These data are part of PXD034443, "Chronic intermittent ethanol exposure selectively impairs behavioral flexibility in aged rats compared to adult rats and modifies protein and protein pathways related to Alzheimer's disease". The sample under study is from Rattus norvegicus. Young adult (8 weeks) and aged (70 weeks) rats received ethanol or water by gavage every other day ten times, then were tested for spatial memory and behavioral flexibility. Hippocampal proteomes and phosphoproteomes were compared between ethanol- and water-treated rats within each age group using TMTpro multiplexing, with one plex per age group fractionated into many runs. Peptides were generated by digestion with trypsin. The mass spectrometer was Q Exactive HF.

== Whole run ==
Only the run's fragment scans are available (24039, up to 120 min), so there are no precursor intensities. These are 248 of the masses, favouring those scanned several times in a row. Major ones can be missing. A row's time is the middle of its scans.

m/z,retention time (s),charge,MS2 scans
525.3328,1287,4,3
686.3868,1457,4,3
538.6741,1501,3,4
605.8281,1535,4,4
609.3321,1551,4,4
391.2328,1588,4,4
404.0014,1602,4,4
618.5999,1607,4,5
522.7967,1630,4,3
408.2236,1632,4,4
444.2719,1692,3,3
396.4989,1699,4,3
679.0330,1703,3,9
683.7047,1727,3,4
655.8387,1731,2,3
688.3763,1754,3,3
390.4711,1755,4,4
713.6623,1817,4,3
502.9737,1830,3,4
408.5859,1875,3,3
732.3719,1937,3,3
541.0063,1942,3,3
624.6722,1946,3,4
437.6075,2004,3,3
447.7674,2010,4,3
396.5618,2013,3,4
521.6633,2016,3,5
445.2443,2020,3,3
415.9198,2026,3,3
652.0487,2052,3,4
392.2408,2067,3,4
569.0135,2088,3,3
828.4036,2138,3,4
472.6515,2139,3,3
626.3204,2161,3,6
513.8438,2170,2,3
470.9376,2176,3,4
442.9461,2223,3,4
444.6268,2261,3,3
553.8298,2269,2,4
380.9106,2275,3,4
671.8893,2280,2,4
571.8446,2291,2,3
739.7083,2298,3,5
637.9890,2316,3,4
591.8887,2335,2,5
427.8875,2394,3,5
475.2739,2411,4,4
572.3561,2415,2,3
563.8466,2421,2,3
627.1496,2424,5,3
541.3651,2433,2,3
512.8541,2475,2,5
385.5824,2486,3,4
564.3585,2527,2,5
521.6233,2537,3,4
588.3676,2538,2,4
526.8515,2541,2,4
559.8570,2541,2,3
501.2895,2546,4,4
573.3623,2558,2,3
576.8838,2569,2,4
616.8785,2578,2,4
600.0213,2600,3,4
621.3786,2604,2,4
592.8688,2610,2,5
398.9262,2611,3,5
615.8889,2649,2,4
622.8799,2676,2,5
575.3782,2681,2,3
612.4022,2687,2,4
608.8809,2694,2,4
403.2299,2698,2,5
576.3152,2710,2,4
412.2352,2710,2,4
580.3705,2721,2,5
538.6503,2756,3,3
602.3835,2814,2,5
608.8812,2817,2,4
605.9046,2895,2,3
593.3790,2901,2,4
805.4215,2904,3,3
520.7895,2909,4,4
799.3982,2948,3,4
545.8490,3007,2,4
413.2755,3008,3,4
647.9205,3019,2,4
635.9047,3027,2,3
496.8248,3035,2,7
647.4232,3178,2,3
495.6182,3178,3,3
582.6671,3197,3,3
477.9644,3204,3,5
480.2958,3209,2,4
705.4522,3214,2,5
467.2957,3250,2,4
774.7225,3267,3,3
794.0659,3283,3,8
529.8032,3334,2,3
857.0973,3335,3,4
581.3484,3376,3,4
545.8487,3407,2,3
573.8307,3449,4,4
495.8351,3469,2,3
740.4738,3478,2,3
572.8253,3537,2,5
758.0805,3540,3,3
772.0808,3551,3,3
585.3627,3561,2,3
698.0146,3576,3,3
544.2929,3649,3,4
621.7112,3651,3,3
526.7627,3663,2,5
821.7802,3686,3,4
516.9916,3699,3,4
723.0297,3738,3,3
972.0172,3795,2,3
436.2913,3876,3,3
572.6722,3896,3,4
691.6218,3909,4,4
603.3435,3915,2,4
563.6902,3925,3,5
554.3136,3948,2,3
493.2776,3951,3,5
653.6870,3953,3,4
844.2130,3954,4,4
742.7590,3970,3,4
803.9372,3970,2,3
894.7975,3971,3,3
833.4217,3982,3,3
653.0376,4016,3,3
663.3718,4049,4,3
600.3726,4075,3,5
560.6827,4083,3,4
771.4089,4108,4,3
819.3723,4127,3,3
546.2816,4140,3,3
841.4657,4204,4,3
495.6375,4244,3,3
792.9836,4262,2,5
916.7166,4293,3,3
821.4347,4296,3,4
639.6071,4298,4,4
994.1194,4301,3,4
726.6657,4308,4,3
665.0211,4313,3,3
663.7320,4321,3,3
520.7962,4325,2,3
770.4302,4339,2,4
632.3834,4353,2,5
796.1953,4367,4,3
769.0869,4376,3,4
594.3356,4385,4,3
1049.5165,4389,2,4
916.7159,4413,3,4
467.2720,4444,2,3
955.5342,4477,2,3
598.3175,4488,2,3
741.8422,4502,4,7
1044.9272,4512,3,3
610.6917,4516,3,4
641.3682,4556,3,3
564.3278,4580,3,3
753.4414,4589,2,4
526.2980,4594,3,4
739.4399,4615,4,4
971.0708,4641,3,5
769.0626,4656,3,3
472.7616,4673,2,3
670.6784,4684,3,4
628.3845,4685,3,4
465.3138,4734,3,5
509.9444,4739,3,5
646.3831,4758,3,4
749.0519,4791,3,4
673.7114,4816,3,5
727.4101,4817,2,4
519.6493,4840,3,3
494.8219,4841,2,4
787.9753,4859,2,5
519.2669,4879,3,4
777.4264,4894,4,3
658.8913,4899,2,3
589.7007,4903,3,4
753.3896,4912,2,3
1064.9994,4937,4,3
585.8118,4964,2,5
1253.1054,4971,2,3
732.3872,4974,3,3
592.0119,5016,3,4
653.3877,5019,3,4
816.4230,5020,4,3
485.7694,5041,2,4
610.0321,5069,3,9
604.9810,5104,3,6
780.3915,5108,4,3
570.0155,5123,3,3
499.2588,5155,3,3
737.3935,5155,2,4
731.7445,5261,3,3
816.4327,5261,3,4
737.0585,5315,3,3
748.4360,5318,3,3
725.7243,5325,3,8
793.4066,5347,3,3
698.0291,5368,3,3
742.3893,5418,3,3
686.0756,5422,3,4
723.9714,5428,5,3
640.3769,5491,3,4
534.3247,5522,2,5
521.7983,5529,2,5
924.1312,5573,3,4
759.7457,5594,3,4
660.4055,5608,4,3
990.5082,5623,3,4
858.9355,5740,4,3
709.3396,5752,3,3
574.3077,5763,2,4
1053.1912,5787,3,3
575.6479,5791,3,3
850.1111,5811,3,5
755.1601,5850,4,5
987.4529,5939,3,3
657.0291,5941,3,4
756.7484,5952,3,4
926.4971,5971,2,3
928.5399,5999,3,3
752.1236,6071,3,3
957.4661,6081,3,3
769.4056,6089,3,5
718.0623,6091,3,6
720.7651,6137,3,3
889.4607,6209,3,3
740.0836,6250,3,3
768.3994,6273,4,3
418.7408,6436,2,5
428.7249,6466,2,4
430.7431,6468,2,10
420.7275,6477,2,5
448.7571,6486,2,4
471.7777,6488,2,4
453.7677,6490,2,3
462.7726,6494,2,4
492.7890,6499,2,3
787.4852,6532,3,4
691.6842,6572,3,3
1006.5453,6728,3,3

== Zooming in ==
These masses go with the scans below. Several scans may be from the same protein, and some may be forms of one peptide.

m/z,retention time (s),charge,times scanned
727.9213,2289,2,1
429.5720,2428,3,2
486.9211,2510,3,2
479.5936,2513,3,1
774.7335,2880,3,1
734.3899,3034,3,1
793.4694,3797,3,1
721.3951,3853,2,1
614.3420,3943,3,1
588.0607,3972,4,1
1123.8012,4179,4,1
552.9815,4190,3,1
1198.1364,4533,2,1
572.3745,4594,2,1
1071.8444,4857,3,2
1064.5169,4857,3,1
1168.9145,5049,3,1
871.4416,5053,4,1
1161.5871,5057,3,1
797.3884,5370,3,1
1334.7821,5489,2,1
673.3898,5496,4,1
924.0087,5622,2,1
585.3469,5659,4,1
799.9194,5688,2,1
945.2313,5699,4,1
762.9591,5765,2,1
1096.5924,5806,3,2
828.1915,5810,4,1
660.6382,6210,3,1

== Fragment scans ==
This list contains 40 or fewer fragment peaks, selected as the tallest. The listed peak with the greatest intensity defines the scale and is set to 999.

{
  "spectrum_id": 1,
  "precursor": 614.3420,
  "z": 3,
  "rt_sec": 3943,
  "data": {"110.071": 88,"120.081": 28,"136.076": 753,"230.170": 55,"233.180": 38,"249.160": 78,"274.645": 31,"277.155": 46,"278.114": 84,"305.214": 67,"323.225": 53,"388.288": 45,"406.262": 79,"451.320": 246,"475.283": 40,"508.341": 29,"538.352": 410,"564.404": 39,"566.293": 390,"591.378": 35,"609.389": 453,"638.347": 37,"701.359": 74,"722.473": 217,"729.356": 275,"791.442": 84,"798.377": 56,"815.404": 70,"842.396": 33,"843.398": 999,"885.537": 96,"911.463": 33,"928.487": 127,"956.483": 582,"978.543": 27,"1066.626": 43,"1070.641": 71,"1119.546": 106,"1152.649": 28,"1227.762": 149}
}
Candidates, best first:
- (+304.21)-TC(+57.02)YNIYLASK(+304.21) [confident, 99%]
Protein: Brefeldin A-inhibited guanine nucleotide-exchange protein 2 (Arfgef2, Q7TSU1) (or a close relative)
Peak assignments:
136.076  Imm-Y
249.160  int IY-CO
277.155  int IY
278.114  int YN
305.214  tag ion
406.262  b1
451.320  y1
538.352  y2
566.293  b2
591.378  y3-H2O
609.389  y3
701.359  a3
722.473  y4
729.356  b3
815.404  a4
843.398  b4
885.537  y5
928.487  a5
956.483  b5
1119.546  b6

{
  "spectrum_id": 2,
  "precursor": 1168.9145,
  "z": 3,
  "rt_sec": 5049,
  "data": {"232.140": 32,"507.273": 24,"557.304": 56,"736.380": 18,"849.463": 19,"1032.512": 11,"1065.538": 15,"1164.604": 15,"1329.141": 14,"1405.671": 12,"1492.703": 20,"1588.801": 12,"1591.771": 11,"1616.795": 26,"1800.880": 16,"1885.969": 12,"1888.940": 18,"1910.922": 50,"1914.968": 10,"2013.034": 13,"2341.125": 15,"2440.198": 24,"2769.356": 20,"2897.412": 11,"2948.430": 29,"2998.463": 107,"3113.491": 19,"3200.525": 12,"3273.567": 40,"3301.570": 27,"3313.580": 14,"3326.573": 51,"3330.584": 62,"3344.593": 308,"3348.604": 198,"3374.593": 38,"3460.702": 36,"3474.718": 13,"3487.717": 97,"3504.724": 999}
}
Candidates, best first:
- (+304.21)-SDTQLSEVTLSEPSIVSGTSQFQAEPVEGR with a sodium ion in place of a proton (+21.982 Da) (unlocalised) [fairly confident, 90%]
Protein: Ankyrin 2 (Ank2, A0A0G2KAS9)
Peak assignments:
232.140  y2
507.273  b2
557.304  y5
736.380  b4
849.463  b5
1032.512  y9
1065.538  b7
1164.604  b8
1405.671  y13
1492.703  y14
1588.801  a12
1591.771  y15
1616.795  b12
1800.880  b14
1888.940  y18
2013.034  b16
2341.125  y22
2440.198  y23
2769.356  y26
2897.412  y27
2948.430  b25
2998.463  y28
3113.491  y29
3313.580  b29-NH3
3504.724  parent

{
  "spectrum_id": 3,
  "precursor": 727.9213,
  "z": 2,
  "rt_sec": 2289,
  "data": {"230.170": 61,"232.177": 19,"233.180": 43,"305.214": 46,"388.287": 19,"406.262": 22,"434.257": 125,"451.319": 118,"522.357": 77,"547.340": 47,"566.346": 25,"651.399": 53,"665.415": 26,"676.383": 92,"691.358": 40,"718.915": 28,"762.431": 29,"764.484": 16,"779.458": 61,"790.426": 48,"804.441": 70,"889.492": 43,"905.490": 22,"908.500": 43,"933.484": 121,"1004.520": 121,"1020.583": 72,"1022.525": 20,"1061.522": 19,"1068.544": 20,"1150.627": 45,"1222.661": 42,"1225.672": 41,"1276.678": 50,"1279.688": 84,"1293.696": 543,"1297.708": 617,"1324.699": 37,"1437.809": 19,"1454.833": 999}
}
Candidates, best first:
- (+304.21)-ELEQEAK(+304.21) [fairly confident, 90%]
Protein: Ankyrin 2 (Ank2, A0A0G2KAS9)
Peak assignments:
305.214  tag ion
406.262  a1
434.257  b1
451.319  y1
522.357  y2
547.340  b2
651.399  y3
676.383  b3
718.915  parent-H2O 2+
762.431  y4-NH3
779.458  y4
804.441  b4
905.490  a5
908.500  y5
933.484  b5
1004.520  b6
1454.833  parent

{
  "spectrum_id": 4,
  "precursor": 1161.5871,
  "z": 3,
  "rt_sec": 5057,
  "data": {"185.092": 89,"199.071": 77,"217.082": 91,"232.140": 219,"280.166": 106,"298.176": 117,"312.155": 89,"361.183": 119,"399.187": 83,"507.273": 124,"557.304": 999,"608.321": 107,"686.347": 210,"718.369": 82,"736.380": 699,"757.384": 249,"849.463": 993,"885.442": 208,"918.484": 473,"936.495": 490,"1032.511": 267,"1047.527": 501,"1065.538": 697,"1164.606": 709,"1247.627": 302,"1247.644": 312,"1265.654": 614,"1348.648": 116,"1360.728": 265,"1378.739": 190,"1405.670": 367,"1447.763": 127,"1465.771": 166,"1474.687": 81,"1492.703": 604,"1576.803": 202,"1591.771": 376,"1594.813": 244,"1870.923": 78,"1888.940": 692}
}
Against scan 2, the neutral mass is about 21.98 Da lighter. Shared peaks include that scan's b8, y2, y5, y9, y13, y14, y15 and y18. Shifted by that mass: that scan's b12 to 1594.813.
Candidates, best first:
- (+304.21)-SDTQLSEVTLSEPSIVSGTSQFQAEPVEGR [confident, 99%]
Protein: Ankyrin 2 (Ank2, A0A0G2KAS9)
Peak assignments:
185.092  int PS
199.071  int DT-H2O
217.082  int DT
232.140  y2
280.166  int PSI-H2O
298.176  int PSI
361.183  y3
507.273  b2
557.304  y5
608.321  b3
686.347  y6
718.369  b4-H2O
736.380  b4
757.384  y7
849.463  b5
885.442  y8
918.484  b6-H2O
936.495  b6
1032.511  y9
1047.527  b7-H2O
1065.538  b7
1164.606  b8
1247.644  b9-H2O
1265.654  b9
1348.648  y12
1360.728  b10-H2O
1378.739  b10
1405.670  y13
1447.763  b11-H2O
1465.771  b11
1474.687  y14-H2O
1492.703  y14
1576.803  b12-H2O
1591.771  y15
1594.813  b12
1870.923  y18-H2O
1888.940  y18

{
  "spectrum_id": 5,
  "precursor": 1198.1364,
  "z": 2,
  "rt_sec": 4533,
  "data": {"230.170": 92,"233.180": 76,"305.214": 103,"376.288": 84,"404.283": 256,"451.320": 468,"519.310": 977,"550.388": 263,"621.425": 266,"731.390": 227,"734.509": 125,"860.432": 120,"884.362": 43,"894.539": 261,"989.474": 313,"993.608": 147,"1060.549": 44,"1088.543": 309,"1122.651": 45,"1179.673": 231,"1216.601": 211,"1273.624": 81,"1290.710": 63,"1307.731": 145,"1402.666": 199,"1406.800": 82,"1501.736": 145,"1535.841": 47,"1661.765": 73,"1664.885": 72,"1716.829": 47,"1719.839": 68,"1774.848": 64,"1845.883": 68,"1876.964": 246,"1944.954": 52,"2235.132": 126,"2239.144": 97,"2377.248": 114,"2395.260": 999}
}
Candidates, best first:
- (+304.21)-VDPDEEVQGEVC(+57.02)LAVK(+304.21) [confident, 99%]
Protein: RAS protein activator like 1 (Rasal1, D3ZHY9)
Peak assignments:
305.214  tag ion
376.288  a1
404.283  b1
451.320  y1
519.310  b2
550.388  y2
621.425  y3
731.390  b4
734.509  y4
860.432  b5
894.539  y5
989.474  b6
993.608  y6
1060.549  a7
1088.543  b7
1122.651  y7
1179.673  y8
1216.601  b8
1273.624  b9
1290.710  y9-NH3
1307.731  y9
1402.666  b10
1406.800  y10
1501.736  b11
1535.841  y11
1661.765  b12
1664.885  y12
1774.848  b13
1845.883  b14
1876.964  y14
1944.954  b15
2395.260  parent

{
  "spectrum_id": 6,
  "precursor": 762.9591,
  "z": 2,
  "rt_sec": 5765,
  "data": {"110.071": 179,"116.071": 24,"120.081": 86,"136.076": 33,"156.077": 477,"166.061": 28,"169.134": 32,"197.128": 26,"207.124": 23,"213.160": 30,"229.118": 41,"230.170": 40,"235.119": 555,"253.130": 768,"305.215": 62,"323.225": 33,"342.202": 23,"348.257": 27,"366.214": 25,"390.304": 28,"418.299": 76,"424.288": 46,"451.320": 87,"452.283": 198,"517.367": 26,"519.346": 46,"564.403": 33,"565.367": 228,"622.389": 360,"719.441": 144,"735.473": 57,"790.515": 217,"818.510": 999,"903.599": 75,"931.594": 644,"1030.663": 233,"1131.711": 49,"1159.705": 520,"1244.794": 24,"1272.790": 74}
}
Candidates, best first:
- (+304.21)-FLGPVIVEIPH [confident, 99%]
Protein: Ankyrin 2 (Ank2, A0A0G2KAS9)
Peak assignments:
110.071  Imm-H
120.081  Imm-F
156.077  y1
169.134  int PV-CO
197.128  int PV
213.160  int VI
229.118  int VE
235.119  y2-H2O
253.130  y2
305.215  tag ion
342.202  int IVE
366.214  y3
424.288  a1
452.283  b1
565.367  b2
622.389  b3
719.441  b4
790.515  a5
818.510  b5
903.599  a6
931.594  b6
1030.663  b7
1131.711  a8
1159.705  b8
1244.794  a9
1272.790  b9

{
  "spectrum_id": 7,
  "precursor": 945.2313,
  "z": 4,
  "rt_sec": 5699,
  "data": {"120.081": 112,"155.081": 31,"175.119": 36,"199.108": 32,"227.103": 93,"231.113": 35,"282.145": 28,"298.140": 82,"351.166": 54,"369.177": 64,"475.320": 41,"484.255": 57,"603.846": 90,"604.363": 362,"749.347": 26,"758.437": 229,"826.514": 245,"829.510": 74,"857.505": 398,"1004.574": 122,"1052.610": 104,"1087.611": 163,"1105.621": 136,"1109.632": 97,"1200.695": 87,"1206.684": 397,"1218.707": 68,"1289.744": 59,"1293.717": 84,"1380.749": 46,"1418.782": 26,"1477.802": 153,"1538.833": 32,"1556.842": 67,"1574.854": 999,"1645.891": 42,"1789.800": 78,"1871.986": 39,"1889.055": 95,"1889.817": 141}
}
Candidates, best first:
- (+304.21)-GLEPGVFTLAEEDDEPEAPPSSPGPEPQTVLLR [confident, 99%]
Protein: Anoctamin (Ano8, A0A8I6GCQ3)
Peak assignments:
120.081  Imm-F
155.081  int PG
175.119  y1
199.108  int EP-CO
227.103  int EP
282.145  int PPS
298.140  int PEA
369.177  int PPSS
475.320  b2
603.846  y11 2+
604.363  b3
758.437  b5
826.514  y7
829.510  a6
857.505  b6
1004.574  b7
1052.610  y9
1087.611  b8-H2O
1105.621  b8
1109.632  y10
1200.695  b9-H2O
1206.684  y11
1218.707  b9
1289.744  b10
1293.717  y12
1380.749  y13
1418.782  b11
1477.802  y14
1556.842  y15-H2O
1574.854  y15
1645.891  y16
1871.986  y18

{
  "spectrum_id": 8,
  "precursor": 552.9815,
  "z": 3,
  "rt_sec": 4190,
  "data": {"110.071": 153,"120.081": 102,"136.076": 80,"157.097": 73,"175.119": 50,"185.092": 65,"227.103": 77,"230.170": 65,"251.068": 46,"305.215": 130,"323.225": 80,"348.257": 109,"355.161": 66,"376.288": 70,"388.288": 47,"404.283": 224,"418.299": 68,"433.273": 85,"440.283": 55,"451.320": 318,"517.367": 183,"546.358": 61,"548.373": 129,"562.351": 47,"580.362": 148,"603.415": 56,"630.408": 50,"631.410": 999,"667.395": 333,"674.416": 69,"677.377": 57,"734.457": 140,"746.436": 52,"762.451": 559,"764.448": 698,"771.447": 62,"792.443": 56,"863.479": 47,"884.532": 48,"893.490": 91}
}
Candidates, best first:
- (+304.21)-VLNMMPSEK(+304.21) [confident, 99%]
Protein: Tudor-interacting repair regulator protein (Nudt16l1, A0A8I6A320)
Peak assignments:
157.097  int PS-CO
185.092  int PS
305.215  tag ion
376.288  a1
404.283  b1
451.320  y1
517.367  b2
562.351  y2-H2O
580.362  y2
603.415  a3
631.410  b3
667.395  y3
734.457  a4
746.436  y4-H2O
762.451  b4
764.448  y4
893.490  b5

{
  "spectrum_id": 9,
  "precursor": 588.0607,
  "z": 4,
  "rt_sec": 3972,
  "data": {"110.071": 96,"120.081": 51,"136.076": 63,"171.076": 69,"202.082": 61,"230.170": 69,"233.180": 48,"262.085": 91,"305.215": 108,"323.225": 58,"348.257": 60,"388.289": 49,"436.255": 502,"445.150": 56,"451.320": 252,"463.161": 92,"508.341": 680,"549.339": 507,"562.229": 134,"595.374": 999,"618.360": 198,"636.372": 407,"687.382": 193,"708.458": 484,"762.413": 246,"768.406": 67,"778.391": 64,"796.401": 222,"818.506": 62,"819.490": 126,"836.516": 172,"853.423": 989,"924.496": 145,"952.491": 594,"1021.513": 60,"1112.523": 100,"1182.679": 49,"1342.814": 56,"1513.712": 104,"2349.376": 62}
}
Candidates, best first:
- (+304.21)-MLSC(+57.02)GVC(+57.02)TSNVQLSGK(+304.21) [confident, 99%]
Protein: NADP-retinol dehydrogenase (Rdh11, Q6TUD3)
Peak assignments:
202.082  int SN
262.085  int C(+57.02)T
305.215  tag ion
436.255  b1
451.320  y1
463.161  int C(+57.02)TSN
508.341  y2
549.339  b2
595.374  y3
618.360  b3-H2O
636.372  b3
708.458  y4
768.406  y12-H2O 2+
778.391  b4-H2O
796.401  b4
818.506  y5-H2O
819.490  y5-NH3
836.516  y5
853.423  b5
924.496  a6
952.491  b6
1112.523  b7
1513.712  b11

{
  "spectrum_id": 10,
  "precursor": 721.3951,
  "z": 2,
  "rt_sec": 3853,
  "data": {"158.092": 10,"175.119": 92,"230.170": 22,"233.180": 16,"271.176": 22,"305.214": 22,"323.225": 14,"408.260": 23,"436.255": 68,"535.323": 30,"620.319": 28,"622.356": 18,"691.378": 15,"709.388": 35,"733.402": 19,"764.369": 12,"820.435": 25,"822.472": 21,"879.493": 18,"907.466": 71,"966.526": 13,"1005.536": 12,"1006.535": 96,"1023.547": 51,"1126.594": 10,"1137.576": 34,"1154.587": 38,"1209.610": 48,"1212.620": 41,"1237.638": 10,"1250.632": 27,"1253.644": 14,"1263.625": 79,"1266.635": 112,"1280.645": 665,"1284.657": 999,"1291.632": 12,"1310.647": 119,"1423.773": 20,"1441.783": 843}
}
Candidates, best first:
- (+304.21)-MVSSLGSGMIR [confident, 99%]
Protein: Phosphatidylinositol-3-phosphatase SAC1 (Sacm1l, Q9ES21)
Peak assignments:
158.092  y1-NH3
175.119  y1
271.176  y2-NH3
305.214  tag ion
408.260  a1
436.255  b1
535.323  b2
620.319  y6
622.356  b3
691.378  b4-H2O
709.388  b4
733.402  y7
820.435  y8
822.472  b5
879.493  b6
907.466  y9
966.526  b7
1005.536  b8-H2O
1006.535  y10
1023.547  b8
1126.594  a9
1154.587  b9
1441.783  parent

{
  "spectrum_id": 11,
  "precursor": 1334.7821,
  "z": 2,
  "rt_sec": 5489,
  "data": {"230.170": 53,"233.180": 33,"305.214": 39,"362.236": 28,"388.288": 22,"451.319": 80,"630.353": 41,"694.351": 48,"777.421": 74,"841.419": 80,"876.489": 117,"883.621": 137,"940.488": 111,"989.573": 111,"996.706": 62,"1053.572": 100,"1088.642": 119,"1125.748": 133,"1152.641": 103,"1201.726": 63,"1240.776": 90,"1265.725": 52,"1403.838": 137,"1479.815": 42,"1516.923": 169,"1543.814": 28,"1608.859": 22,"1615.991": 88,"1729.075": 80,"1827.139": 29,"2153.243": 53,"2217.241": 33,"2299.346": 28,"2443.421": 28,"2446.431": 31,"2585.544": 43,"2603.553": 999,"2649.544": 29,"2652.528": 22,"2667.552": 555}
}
Candidates, best first:
- (+304.21)-GM(+15.99)GGAFVLVLYDEIK(+304.21)K(+304.21) [confident, 99%]
Protein: ADP/ATP translocase 1 (Slc25a4, Q05962) (or a close relative)
Peak assignments:
305.214  tag ion
362.236  b1
451.319  y1
630.353  b5-CH4SO
694.351  b5
777.421  b6-CH4SO
841.419  b6
876.489  b7-CH4SO
883.621  y2
940.488  b7
989.573  b8-CH4SO
996.706  y3
1053.572  b8
1088.642  b9-CH4SO
1125.748  y4
1152.641  b9
1201.726  b10-CH4SO
1240.776  y5
1265.725  b10
1403.838  y6
1479.815  b12-CH4SO
1516.923  y7
1543.814  b12
1608.859  b13-CH4SO
1615.991  y8
1729.075  y9

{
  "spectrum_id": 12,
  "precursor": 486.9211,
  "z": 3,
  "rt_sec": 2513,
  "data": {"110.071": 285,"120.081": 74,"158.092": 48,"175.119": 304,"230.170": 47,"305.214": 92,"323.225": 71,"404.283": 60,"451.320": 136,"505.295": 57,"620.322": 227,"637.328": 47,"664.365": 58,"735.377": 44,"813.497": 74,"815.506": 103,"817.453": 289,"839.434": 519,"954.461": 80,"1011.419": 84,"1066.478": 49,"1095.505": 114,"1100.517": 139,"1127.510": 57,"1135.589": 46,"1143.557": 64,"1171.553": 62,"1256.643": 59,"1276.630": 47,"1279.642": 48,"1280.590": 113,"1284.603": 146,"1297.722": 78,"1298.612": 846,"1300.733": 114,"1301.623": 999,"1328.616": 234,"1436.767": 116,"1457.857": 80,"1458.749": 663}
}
Candidates, best first:
- (+304.21)-AEDSGGSLGALR and a sodium ion in place of a proton (+21.982 Da), position not fixed by the fragments [tentative, 40%]
Protein: RAS protein activator like 1 (Rasal1, D3ZHY9), if the peptide is right
Peak assignments:
158.092  y1-NH3
175.119  y1
305.214  tag ion
505.295  b2
817.453  y9
954.461  y10
1066.478  y11-NH3
1100.517  b9
1143.557  a10
1171.553  b10
1458.749  parent

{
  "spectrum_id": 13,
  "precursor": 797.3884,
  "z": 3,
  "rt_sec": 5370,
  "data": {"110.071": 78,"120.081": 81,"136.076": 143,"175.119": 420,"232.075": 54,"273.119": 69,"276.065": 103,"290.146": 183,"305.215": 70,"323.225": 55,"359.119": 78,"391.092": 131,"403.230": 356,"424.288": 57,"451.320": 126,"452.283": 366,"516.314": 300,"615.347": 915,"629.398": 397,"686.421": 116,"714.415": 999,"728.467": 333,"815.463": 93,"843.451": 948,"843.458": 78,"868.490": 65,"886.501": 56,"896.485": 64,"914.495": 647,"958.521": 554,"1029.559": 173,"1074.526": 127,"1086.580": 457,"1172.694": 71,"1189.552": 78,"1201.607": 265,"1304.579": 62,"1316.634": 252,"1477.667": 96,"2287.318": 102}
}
Candidates, best first:
- (+304.21)-FYVEAC(+57.02)DDGADDVLIIDR [confident, 99%]
Protein: Phosphatidylinositol-3-phosphatase SAC1 (Sacm1l, Q9ES21)
Peak assignments:
120.081  Imm-F
136.076  Imm-Y
175.119  y1
232.075  int AC(+57.02)
273.119  y2-NH3
276.065  int C(+57.02)D
290.146  y2
305.215  tag ion
359.119  int DDGA
391.092  int C(+57.02)DD
403.230  y3
424.288  a1
452.283  b1
516.314  y4
615.347  b2
629.398  y5
686.421  a3
714.415  b3
728.467  y6
815.463  a4
843.458  b4
886.501  a5
896.485  b5-H2O
914.495  b5
958.521  y8
1029.559  y9
1074.526  b6
1086.580  y10
1189.552  b7
1201.607  y11
1304.579  b8
1316.634  y12

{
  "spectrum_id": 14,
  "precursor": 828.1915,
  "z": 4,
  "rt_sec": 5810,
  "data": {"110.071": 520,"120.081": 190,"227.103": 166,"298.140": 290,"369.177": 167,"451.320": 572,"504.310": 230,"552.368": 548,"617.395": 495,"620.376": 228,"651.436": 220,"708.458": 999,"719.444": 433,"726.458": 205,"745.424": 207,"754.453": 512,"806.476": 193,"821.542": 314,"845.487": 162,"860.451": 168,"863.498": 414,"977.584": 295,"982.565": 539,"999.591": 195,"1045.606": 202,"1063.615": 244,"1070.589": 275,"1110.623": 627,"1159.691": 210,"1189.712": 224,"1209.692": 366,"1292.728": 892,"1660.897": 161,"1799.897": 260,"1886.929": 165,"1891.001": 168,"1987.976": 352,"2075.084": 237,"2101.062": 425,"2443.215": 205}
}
Candidates, best first: none found

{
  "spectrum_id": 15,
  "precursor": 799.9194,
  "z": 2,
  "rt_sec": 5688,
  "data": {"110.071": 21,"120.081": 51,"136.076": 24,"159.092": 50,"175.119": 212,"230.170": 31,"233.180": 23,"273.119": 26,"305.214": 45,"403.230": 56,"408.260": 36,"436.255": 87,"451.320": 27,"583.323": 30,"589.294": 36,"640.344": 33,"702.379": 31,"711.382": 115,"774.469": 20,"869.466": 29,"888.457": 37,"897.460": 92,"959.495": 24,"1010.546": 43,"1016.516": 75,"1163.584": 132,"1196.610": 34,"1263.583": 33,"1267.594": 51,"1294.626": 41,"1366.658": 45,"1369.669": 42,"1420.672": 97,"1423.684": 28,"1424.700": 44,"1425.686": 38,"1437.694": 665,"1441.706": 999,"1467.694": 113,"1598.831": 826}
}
Candidates, best first:
- (+304.21)-MFGAWLGELDR [confident, 99%]
Protein: Ras association (RalGDS/AF-6) and pleckstrin homology domains 1 (Raph1, A0A8I6A272)
Peak assignments:
120.081  Imm-F
159.092  Imm-W
175.119  y1
273.119  y2-NH3
305.214  tag ion
403.230  y3
408.260  a1
436.255  b1
583.323  b2
589.294  y5
640.344  b3
702.379  y6
711.382  b4
869.466  a5
888.457  y7
897.460  b5
959.495  y8
1010.546  b6
1016.516  y9
1163.584  y10
1196.610  b8
1598.831  parent

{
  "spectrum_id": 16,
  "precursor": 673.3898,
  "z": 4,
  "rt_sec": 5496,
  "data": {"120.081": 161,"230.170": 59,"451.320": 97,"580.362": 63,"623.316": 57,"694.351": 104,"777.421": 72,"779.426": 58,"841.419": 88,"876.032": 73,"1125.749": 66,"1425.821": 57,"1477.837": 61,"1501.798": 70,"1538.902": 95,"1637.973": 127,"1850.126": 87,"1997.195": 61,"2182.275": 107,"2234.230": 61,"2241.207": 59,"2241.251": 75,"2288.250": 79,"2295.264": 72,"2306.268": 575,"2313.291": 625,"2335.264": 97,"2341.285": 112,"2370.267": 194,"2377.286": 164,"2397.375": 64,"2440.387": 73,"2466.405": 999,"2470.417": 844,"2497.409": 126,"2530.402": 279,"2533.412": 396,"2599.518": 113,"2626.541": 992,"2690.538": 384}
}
Candidates, best first:
- (+304.21)-GM(+15.99)GGAFVLVLYDEIK(+304.21)K(+304.21), carrying a sodium ion in place of a proton (+21.982 Da) at an undetermined site [tentative, 40%]
Protein: ADP/ATP translocase 1 (Slc25a4, Q05962) (or a close relative), if the peptide is right
Peak assignments:
120.081  Imm-F
451.320  y1
623.316  b4
694.351  b5
777.421  b6-CH4SO
841.419  b6
876.032  y9 2+
1125.749  y4
1425.821  y6
1501.798  b12-CH4SO
1538.902  y7
1637.973  y8
1850.126  y10
1997.195  y11
2182.275  y14
2690.538  parent

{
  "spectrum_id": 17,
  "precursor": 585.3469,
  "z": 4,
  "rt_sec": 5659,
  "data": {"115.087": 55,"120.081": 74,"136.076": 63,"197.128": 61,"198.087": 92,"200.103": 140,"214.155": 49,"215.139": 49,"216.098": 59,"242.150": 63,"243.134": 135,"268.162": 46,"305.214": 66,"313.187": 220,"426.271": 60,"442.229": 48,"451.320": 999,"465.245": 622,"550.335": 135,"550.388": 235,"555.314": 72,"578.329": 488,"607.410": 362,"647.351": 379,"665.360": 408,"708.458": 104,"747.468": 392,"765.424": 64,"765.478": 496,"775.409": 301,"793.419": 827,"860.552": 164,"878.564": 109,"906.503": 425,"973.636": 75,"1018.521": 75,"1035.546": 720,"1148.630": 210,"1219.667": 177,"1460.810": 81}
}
Candidates, best first:
- (+304.21)-C(+57.02)ISQLELAQLIGTGVK(+304.21) [confident, 99%]
Protein: Brefeldin A-inhibited guanine nucleotide-exchange protein 2 (Arfgef2, Q7TSU1) (or a close relative)
Peak assignments:
198.087  int SQ-H2O
200.103  int AQ
214.155  int QL-CO
215.139  int LE-CO
216.098  int SQ
242.150  int QL
243.134  int LE
305.214  tag ion
313.187  int LAQ
426.271  int LAQL
442.229  int ELAQ
451.320  y1
465.245  b1
550.335  a2
550.388  y2
578.329  b2
607.410  y3
647.351  b3-H2O
665.360  b3
708.458  y4
747.468  y5-H2O
765.424  a4
765.478  y5
775.409  b4-H2O
793.419  b4
860.552  y6-H2O
878.564  y6
906.503  b5
973.636  y7-H2O
1018.521  b6-NH3
1035.546  b6
1148.630  b7
1219.667  b8
1460.810  b10

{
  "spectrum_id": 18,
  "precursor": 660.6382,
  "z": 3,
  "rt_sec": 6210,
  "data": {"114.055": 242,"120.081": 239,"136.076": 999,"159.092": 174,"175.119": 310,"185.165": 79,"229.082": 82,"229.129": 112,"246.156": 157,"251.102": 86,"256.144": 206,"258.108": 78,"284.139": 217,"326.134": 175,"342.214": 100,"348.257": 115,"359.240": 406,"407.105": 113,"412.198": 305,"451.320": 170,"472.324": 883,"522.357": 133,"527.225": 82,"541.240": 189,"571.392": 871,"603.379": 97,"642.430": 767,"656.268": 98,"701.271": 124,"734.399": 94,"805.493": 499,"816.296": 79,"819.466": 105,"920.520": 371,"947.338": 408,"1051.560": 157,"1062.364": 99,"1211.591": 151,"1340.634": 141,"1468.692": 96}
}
Candidates, best first:
- (+42.01)-ADPWQEC(+57.02)MDYAVILAR [confident, 99%]
Protein: Inositol monophosphatase 1 (Impa1, P97697)
Peak assignments:
114.055  b1
136.076  Imm-Y
159.092  Imm-W
175.119  y1
229.082  b2
229.129  y2-NH3
246.156  y2
256.144  int PW-CO
258.108  int QE
284.139  int PW
326.134  b3
342.214  y3-NH3
359.240  y3
407.105  int C(+57.02)MD
412.198  int PWQ
472.324  y4
527.225  int DPWQ
541.240  int PWQE
571.392  y5
642.430  y6
701.271  int PWQEC(+57.02)
805.493  y7
920.520  y8
1051.560  y9
1211.591  y10
1340.634  y11
1468.692  y12

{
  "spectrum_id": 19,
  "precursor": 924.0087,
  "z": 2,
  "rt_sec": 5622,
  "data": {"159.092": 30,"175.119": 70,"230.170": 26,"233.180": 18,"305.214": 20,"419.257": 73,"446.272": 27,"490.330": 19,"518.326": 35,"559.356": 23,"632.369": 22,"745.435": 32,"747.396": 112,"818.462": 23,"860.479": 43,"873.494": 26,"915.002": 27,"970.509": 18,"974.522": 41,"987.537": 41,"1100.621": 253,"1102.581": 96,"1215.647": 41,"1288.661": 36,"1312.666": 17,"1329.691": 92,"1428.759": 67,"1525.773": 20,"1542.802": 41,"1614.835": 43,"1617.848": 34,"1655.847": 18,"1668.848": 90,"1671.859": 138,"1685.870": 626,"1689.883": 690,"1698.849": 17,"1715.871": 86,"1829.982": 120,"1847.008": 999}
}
Candidates, best first:
- (+304.21)-NVNDLNQWLSALR [confident, 99%]
Protein: RAS protein activator like 1 (Rasal1, D3ZHY9)
Peak assignments:
159.092  Imm-W
175.119  y1
305.214  tag ion
419.257  b1
446.272  y4
490.330  a2
518.326  b2
559.356  y5
632.369  b3
745.435  y6
747.396  b4
860.479  b5
873.494  y7
915.002  parent-H2O 2+
970.509  y8-NH3
974.522  b6
987.537  y8
1100.621  y9
1102.581  b7
1215.647  y10
1288.661  b8
1312.666  y11-NH3
1329.691  y11
1428.759  y12
1847.008  parent

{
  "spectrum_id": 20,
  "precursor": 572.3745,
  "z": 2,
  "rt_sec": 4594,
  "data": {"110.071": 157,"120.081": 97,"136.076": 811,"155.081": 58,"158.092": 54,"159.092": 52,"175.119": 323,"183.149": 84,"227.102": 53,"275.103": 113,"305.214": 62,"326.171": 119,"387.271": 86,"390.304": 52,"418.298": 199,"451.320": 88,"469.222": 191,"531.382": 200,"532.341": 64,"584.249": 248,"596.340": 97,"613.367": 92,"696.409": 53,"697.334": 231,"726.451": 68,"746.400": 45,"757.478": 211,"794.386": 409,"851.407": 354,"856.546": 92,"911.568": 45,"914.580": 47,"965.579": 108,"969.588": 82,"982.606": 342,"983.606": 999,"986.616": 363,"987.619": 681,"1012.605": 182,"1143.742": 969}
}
Candidates, best first:
- (+304.21)-LLPEVLR [leaning, 80%]
Protein: Solute carrier family 22 member 17 (Slc22a17, Q9P290), if the peptide is right
Peak assignments:
158.092  y1-NH3
175.119  y1
305.214  tag ion
387.271  y3
390.304  a1
418.298  b1
531.382  b2
596.340  y5-NH3
613.367  y5
726.451  y6
757.478  b4
856.546  b5
1143.742  parent

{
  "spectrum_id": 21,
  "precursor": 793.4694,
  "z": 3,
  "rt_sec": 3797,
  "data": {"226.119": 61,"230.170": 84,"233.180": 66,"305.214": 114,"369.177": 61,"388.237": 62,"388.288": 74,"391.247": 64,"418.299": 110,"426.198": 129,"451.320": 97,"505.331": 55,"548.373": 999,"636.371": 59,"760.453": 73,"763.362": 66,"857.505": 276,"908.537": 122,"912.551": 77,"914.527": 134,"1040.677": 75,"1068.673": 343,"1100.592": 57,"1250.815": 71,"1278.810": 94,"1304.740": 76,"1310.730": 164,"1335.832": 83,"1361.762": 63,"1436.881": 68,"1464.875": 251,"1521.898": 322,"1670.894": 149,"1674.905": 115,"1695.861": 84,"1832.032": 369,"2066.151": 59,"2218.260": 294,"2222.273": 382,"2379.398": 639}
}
Candidates, best first:
- (+304.21)-LSMK(+304.21)PLGEGPPDPK(+304.21) [confident, 99%]
Protein: Brefeldin A-inhibited guanine nucleotide-exchange protein 2 (Arfgef2, Q7TSU1)
Peak assignments:
305.214  tag ion
418.299  b1
451.320  y1
505.331  b2
548.373  y2
636.371  b3
760.453  y4
857.505  y5
914.527  y6
1040.677  a4
1068.673  b4
1100.592  y8
1250.815  a6
1278.810  b6
1310.730  y10
1335.832  b7
1436.881  a8
1464.875  b8
1521.898  b9

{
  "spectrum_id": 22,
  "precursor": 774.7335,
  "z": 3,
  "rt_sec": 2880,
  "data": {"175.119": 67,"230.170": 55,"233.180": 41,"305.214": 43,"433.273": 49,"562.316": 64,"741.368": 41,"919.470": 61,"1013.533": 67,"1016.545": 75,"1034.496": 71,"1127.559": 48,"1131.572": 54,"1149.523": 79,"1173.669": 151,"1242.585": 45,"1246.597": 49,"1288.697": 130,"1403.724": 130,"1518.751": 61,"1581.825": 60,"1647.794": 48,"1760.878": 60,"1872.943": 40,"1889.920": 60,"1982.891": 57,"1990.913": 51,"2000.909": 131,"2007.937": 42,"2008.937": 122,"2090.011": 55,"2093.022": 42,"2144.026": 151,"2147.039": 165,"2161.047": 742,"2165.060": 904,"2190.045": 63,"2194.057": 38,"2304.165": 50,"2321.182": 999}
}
Candidates, best first:
- (+304.21)-QELEDN(+0.98)DK(+304.21)YQQFR [confident, 99%]
Protein: Ankyrin 2 (Ank2, A0A0G2KAS9)
Peak assignments:
175.119  y1
305.214  tag ion
433.273  b1
562.316  b2
741.368  y5
919.470  b5
1034.496  b6
1149.523  b7
1173.669  y6
1288.697  y7
1403.724  y8
1518.751  y9
1581.825  b8
1647.794  y10
1760.878  y11
1872.943  b10
1889.920  y12

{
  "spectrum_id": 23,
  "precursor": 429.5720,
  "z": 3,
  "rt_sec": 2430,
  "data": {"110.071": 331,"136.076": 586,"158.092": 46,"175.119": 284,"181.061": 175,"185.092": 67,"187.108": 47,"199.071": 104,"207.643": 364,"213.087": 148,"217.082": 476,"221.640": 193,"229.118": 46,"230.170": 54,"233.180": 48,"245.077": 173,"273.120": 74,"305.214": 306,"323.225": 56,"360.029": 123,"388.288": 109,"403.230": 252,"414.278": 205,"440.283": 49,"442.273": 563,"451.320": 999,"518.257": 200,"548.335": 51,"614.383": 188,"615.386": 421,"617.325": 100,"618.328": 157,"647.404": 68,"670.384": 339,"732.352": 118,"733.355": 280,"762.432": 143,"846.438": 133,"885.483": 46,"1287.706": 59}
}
Candidates, best first:
- (+304.21)-HLDVDLDR [confident, 99%]
Protein: Brefeldin A-inhibited guanine nucleotide-exchange protein 2 (Arfgef2, Q7TSU1)
Peak assignments:
110.071  Imm-H
158.092  y1-NH3
175.119  y1
221.640  b1 2+
273.120  y2-NH3
305.214  tag ion
403.230  y3
414.278  a1
442.273  b1
518.257  y4
617.325  y5
670.384  b3
732.352  y6

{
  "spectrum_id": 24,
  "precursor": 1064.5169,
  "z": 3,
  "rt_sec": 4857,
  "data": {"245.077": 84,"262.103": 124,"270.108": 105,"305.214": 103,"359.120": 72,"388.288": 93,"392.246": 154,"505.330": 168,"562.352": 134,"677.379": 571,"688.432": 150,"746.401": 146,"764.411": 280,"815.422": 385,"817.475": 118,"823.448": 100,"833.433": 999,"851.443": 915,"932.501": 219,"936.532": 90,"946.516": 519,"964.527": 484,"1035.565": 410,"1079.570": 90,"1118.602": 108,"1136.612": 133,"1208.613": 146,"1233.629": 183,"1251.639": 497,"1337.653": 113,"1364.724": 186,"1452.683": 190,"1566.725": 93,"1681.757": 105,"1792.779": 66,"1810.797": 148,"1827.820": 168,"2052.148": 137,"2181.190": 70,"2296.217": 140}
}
Candidates, best first:
- (+304.21)-SLGDSSLATDLPSAK(+304.21)EDFEEDNNE [confident, 99%]
Protein: Ankyrin 2 (Ank2, A0A0G2KAS9)
Peak assignments:
245.077  y2-NH3
262.103  y2
305.214  tag ion
359.120  y3-NH3
392.246  b1
505.330  b2
562.352  b3
677.379  b4
688.432  int PSAK(+304.21)
746.401  b5-H2O
764.411  b5
817.475  int PSAK(+304.21)E
823.448  a6
833.433  b6-H2O
851.443  b6
932.501  int PSAK(+304.21)ED
936.532  a7
946.516  b7-H2O
964.527  b7
1035.565  b8
1118.602  b9-H2O
1136.612  b9
1233.629  b10-H2O
1251.639  b10
1364.724  b11
1810.797  y13-NH3
1827.820  y13
2052.148  b15
2181.190  b16
2296.217  b17

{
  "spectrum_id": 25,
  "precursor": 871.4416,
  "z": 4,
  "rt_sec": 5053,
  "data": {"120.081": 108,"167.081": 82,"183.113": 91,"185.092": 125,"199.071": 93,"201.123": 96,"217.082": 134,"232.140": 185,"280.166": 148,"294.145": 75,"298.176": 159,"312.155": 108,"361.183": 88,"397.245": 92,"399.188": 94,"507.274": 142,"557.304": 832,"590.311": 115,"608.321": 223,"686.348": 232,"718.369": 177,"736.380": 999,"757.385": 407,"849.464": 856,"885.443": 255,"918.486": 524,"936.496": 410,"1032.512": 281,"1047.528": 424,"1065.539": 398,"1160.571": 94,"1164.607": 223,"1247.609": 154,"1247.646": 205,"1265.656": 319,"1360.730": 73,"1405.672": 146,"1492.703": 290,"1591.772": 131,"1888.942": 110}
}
The same neutral mass as scan 4, at another charge and at about the same time. The peaks in common include scan 4's y6, y7, y8, y9, y13, y14, y15 and y18.
Candidates, best first:
- (+304.21)-SDTQLSEVTLSEPSIVSGTSQFQAEPVEGR [confident, 99%]
Protein: Ankyrin 2 (Ank2, A0A0G2KAS9)
Peak assignments:
120.081  Imm-F
167.081  int PS-H2O
183.113  int LS-H2O
185.092  int PS
199.071  int DT-H2O
201.123  int LS
217.082  int DT
232.140  y2
280.166  int PSI-H2O
298.176  int PSI
361.183  y3
397.245  int PSIV
507.274  b2
557.304  y5
590.311  b3-H2O
608.321  b3
686.348  y6
718.369  b4-H2O
736.380  b4
757.385  y7
849.464  b5
885.443  y8
918.486  b6-H2O
936.496  b6
1032.512  y9
1047.528  b7-H2O
1065.539  b7
1160.571  y10
1164.607  b8
1247.609  y11
1247.646  b9-H2O
1265.656  b9
1360.730  b10-H2O
1405.672  y13
1492.703  y14
1591.772  y15
1888.942  y18

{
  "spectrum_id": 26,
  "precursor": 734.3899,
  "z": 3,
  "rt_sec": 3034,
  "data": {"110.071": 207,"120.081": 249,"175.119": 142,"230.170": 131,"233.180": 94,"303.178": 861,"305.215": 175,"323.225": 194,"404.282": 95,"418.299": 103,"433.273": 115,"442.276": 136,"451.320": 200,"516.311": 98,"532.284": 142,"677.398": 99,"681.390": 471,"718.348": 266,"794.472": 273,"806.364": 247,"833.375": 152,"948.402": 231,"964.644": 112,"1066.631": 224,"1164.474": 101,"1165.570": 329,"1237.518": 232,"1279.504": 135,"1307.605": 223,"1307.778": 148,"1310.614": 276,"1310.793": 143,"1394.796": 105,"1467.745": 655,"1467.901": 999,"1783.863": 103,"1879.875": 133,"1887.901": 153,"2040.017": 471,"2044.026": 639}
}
Candidates, best first:
- (+304.21)-IK(+304.21)NPSMDLC(+57.02)TC(+57.02)PR selected as M+1 [leaning, 70%]
Protein: RNA helicase (Dhx57, A0A0G2JZH9), if the peptide is right
Peak assignments:
175.119  y1
305.215  tag ion
418.299  b1
806.364  y6
964.644  b3
1394.796  b7

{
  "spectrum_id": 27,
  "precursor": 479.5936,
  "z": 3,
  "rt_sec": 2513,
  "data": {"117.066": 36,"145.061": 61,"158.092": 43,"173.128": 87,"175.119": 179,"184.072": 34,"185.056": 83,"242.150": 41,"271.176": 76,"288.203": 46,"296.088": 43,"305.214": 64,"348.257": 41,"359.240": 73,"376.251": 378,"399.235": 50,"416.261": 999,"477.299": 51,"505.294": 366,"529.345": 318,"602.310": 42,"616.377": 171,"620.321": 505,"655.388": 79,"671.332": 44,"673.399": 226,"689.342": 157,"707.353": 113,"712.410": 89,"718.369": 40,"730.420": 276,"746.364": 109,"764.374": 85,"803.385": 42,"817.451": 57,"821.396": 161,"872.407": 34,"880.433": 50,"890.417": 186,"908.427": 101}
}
Candidates, best first:
- (+304.21)-AEDSGGSLGALR [confident, 99%]
Protein: RAS protein activator like 1 (Rasal1, D3ZHY9)
Peak assignments:
117.066  int SG-CO
145.061  int SG
158.092  y1-NH3
175.119  y1
242.150  int LGA
271.176  y2-NH3
288.203  y2
305.214  tag ion
348.257  a1
359.240  y3
376.251  b1
399.235  y4-NH3
416.261  y4
477.299  a2
505.294  b2
529.345  y5
602.310  b3-H2O
616.377  y6
620.321  b3
655.388  y7-H2O
673.399  y7
689.342  b4-H2O
707.353  b4
712.410  y8-H2O
730.420  y8
746.364  b5-H2O
764.374  b5
803.385  b6-H2O
817.451  y9
821.396  b6
880.433  a7
890.417  b7-H2O
908.427  b7

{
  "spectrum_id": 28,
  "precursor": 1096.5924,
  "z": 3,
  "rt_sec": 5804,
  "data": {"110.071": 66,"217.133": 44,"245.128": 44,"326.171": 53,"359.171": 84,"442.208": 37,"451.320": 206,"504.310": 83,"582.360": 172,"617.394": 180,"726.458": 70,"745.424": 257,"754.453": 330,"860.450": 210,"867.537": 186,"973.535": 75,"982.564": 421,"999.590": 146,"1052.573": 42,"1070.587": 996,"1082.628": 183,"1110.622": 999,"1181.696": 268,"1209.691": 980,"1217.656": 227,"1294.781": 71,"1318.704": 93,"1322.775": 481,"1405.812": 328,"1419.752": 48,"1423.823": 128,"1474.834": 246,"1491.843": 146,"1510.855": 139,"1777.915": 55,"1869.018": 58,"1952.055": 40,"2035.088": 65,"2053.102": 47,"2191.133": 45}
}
Candidates, best first:
- (+304.21)-AQIHLDQVITSPFNTTFPLDYMK(+304.21) [confident, 99%]
Protein: Ankyrin 2 (Ank2, A0A0G2KAS9)
Peak assignments:
110.071  Imm-H
217.133  int PF-CO
245.128  int PF
326.171  int PLD
359.171  int PFN
451.320  y1
504.310  b2
582.360  y2
617.394  b3
726.458  a4
745.424  y3
754.453  b4
860.450  y4
867.537  b5
973.535  y5
982.564  b6
1052.573  y6-H2O
1070.587  y6
1082.628  a7
1110.622  b7
1181.696  a8
1209.691  b8
1217.656  y7
1294.781  a9
1318.704  y8
1322.775  b9
1405.812  b10-H2O
1419.752  y9
1423.823  b10
1510.855  b11
1777.915  y12
1869.018  b14
1952.055  b15-H2O
2053.102  b16-H2O

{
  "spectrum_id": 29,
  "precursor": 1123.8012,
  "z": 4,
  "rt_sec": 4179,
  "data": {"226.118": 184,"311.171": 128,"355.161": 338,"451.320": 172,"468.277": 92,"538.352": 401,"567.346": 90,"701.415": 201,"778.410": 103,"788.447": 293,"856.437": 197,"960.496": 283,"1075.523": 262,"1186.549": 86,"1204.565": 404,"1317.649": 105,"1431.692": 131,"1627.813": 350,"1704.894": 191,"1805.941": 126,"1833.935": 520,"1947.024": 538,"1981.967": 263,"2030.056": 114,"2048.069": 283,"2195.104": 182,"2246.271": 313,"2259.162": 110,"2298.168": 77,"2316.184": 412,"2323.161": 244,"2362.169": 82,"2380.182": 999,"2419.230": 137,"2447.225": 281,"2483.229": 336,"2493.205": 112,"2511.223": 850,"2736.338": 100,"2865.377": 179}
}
Candidates, best first:
- (+304.21)-YVSSDGTEK(+304.21)EEITM(+15.99)QGMPQEPVNIEDGDSYSK(+304.21) [fairly confident, 90%]
- (+304.21)-YVSSDGTEK(+304.21)EEITMQGM(+15.99)PQEPVNIEDGDSYSK(+304.21) [doubtful, 10%]
These differ only in where the modification sits.
Protein: Ankyrin 2 (Ank2, A0A0G2KAS9)
Peak assignments, taking the likeliest candidate:
226.118  int PQ
311.171  int PVN
355.161  int PQE
451.320  y1
468.277  b1
538.352  y2
567.346  b2
701.415  y3
788.447  y4
856.437  b5
960.496  y6
1075.523  y7
1186.549  y8-H2O
1204.565  y8
1317.649  y9
1431.692  y10
1627.813  y12
1704.894  b10
1805.941  a11
1833.935  b11
1947.024  b12
1981.967  y15
2030.056  b13-H2O
2048.069  b13
2195.104  b14
2259.162  b15-CH4SO
2316.184  b16-CH4SO
2323.161  b15
2362.169  b16-H2O
2380.182  b16
2447.225  b17-CH4SO
2483.229  a17
2493.205  b17-H2O
2511.223  b17
2736.338  b19
2865.377  b20

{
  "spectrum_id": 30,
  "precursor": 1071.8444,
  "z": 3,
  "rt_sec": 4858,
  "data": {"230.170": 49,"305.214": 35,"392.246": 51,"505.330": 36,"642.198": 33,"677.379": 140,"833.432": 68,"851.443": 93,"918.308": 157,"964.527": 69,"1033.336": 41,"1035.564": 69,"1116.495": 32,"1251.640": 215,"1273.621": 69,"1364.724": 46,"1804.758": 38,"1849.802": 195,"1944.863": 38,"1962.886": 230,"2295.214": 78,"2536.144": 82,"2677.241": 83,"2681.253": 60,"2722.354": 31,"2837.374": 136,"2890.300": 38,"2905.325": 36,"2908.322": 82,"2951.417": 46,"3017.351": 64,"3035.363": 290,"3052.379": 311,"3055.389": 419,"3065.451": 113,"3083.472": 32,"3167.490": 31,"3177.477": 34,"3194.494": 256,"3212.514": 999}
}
Candidates, best first:
- (+304.21)-SLGDSSLATDLPSAK(+304.21)EDFEEDNNE plus a sodium ion in place of a proton (+21.982 Da), site not determined [tentative, 40%]
Protein: Ankyrin 2 (Ank2, A0A0G2KAS9), if the peptide is right
Peak assignments:
305.214  tag ion
392.246  b1
505.330  b2
642.198  y5
677.379  b4
833.432  b6-H2O
851.443  b6
918.308  y7
964.527  b7
1033.336  y8
1035.564  b8
1116.495  y17-H2O 2+
1251.640  b10
1364.724  b11
1849.802  y13
1944.863  y14-H2O
1962.886  y14

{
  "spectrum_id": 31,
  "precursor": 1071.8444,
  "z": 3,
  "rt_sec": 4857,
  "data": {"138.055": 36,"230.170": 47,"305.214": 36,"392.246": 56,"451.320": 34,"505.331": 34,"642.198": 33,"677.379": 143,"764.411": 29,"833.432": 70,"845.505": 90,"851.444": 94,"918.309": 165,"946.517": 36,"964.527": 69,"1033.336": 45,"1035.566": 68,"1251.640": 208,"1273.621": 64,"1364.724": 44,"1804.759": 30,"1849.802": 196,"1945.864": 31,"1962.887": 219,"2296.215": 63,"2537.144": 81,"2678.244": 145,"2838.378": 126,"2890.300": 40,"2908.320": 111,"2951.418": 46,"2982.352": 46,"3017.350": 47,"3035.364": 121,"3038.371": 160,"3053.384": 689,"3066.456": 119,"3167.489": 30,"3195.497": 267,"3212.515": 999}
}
Relative to scan 24, this peptide measures about 21.98 Da heavier. Shared peaks include that scan's b4, b5, b6, b7, b8, b10, b11 and b17. Moved by the same mass: that scan's y13 to 1849.802.
Candidates, best first:
- (+304.21)-SLGDSSLATDLPSAK(+304.21)EDFEEDNNE with a sodium ion in place of a proton (+21.982 Da) (unlocalised) [fairly confident, 90%]
Protein: Ankyrin 2 (Ank2, A0A0G2KAS9)
Peak assignments:
305.214  tag ion
392.246  b1
505.331  b2
642.198  y5
677.379  b4
764.411  b5
833.432  b6-H2O
851.444  b6
918.309  y7
946.517  b7-H2O
964.527  b7
1033.336  y8
1035.566  b8
1251.640  b10
1364.724  b11
1849.802  y13
1945.864  y14-NH3
1962.887  y14
2296.215  b17
2537.144  y20
2838.378  b21
3066.456  b23

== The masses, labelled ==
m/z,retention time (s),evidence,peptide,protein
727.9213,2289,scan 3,(+304.21)-ELEQEAK(+304.21),Ank2
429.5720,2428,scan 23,(+304.21)-HLDVDLDR,Arfgef2
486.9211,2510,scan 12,(+304.21)-AEDSGGSLGALR with a sodium ion in place of a proton (+21.982 Da); the site is not settled (only a guess),"Rasal1, if the peptide is right"
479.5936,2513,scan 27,(+304.21)-AEDSGGSLGALR,Rasal1
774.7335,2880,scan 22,(+304.21)-QELEDN(+0.98)DK(+304.21)YQQFR,Ank2
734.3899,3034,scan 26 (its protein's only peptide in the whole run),(+304.21)-IK(+304.21)NPSMDLC(+57.02)TC(+57.02)PR selected as M+1 (uncertain),"Dhx57, if the peptide is right (rests on one peptide)"
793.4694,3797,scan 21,(+304.21)-LSMK(+304.21)PLGEGPPDPK(+304.21),Arfgef2
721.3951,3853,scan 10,(+304.21)-MVSSLGSGMIR,Sacm1l
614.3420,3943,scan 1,(+304.21)-TC(+57.02)YNIYLASK(+304.21),Arfgef2 (or a close relative)
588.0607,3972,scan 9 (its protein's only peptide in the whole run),(+304.21)-MLSC(+57.02)GVC(+57.02)TSNVQLSGK(+304.21),Rdh11 (rests on one peptide)
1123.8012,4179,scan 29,(+304.21)-YVSSDGTEK(+304.21)EEITM(+15.99)QGMPQEPVNIEDGDSYSK(+304.21) (site uncertain),Ank2
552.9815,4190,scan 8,(+304.21)-VLNMMPSEK(+304.21),Nudt16l1
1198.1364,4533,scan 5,(+304.21)-VDPDEEVQGEVC(+57.02)LAVK(+304.21),Rasal1
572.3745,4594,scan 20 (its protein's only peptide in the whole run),(+304.21)-LLPEVLR (uncertain),"Slc22a17, if the peptide is right (rests on one peptide)"
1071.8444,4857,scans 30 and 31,"(+304.21)-SLGDSSLATDLPSAK(+304.21)EDFEEDNNE and a sodium ion in place of a proton (+21.982 Da), position not fixed by the fragments",Ank2
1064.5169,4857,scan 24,(+304.21)-SLGDSSLATDLPSAK(+304.21)EDFEEDNNE,Ank2
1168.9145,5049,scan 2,"(+304.21)-SDTQLSEVTLSEPSIVSGTSQFQAEPVEGR and a sodium ion in place of a proton (+21.982 Da), position not fixed by the fragments",Ank2
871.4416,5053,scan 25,(+304.21)-SDTQLSEVTLSEPSIVSGTSQFQAEPVEGR,Ank2
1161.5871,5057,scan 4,(+304.21)-SDTQLSEVTLSEPSIVSGTSQFQAEPVEGR,Ank2
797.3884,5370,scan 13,(+304.21)-FYVEAC(+57.02)DDGADDVLIIDR,Sacm1l
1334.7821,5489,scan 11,(+304.21)-GM(+15.99)GGAFVLVLYDEIK(+304.21)K(+304.21),Slc25a4 (or a close relative)
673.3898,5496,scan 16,(+304.21)-GM(+15.99)GGAFVLVLYDEIK(+304.21)K(+304.21) with a sodium ion in place of a proton (+21.982 Da) (unlocalised) (only a guess),"Slc25a4 (or a close relative), if the peptide is right"
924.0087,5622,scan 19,(+304.21)-NVNDLNQWLSALR,Rasal1
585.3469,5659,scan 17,(+304.21)-C(+57.02)ISQLELAQLIGTGVK(+304.21),Arfgef2 (or a close relative)
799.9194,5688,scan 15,(+304.21)-MFGAWLGELDR,Raph1
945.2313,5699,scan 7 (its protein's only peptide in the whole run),(+304.21)-GLEPGVFTLAEEDDEPEAPPSSPGPEPQTVLLR,Ano8 (rests on one peptide)
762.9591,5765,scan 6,(+304.21)-FLGPVIVEIPH,Ank2
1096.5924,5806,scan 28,(+304.21)-AQIHLDQVITSPFNTTFPLDYMK(+304.21),Ank2
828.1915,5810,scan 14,unknown,-
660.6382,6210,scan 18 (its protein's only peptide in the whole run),(+42.01)-ADPWQEC(+57.02)MDYAVILAR,Impa1 (rests on one peptide)

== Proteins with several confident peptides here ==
- Scans 1, 17, 21 and 23: 4 peptides of Brefeldin A-inhibited guanine nucleotide-exchange protein 2 (Arfgef2, Q7TSU1). These scans cover residues 165-174, 391-404, 1002-1017 and 1509-1516 of its 1791 residues. 2 of the peptides could also come from a close relative.
- Scans 2, 3, 4, 6, 22, 24, 25, 28, 29 and 31: 7 peptides of Ankyrin 2 (Ank2, A0A0G2KAS9). These scans cover residues 1088-1098, 2159-2171, 2179-2201, 2612-2618, 3902-3933, 3942-3971 and 3990-4013 of its 4013 residues. Scan 30 may belong here too.
- Scans 5, 19 and 27: 3 peptides of RAS protein activator like 1 (Rasal1, D3ZHY9). These scans cover residues 110-125, 239-250 and 656-668 of its 801 residues. Scan 12 may belong here too.
- Scans 10 and 13: 2 peptides of Phosphatidylinositol-3-phosphatase SAC1 (Sacm1l, Q9ES21). These scans cover residues 18-35 and 324-334 of its 587 residues.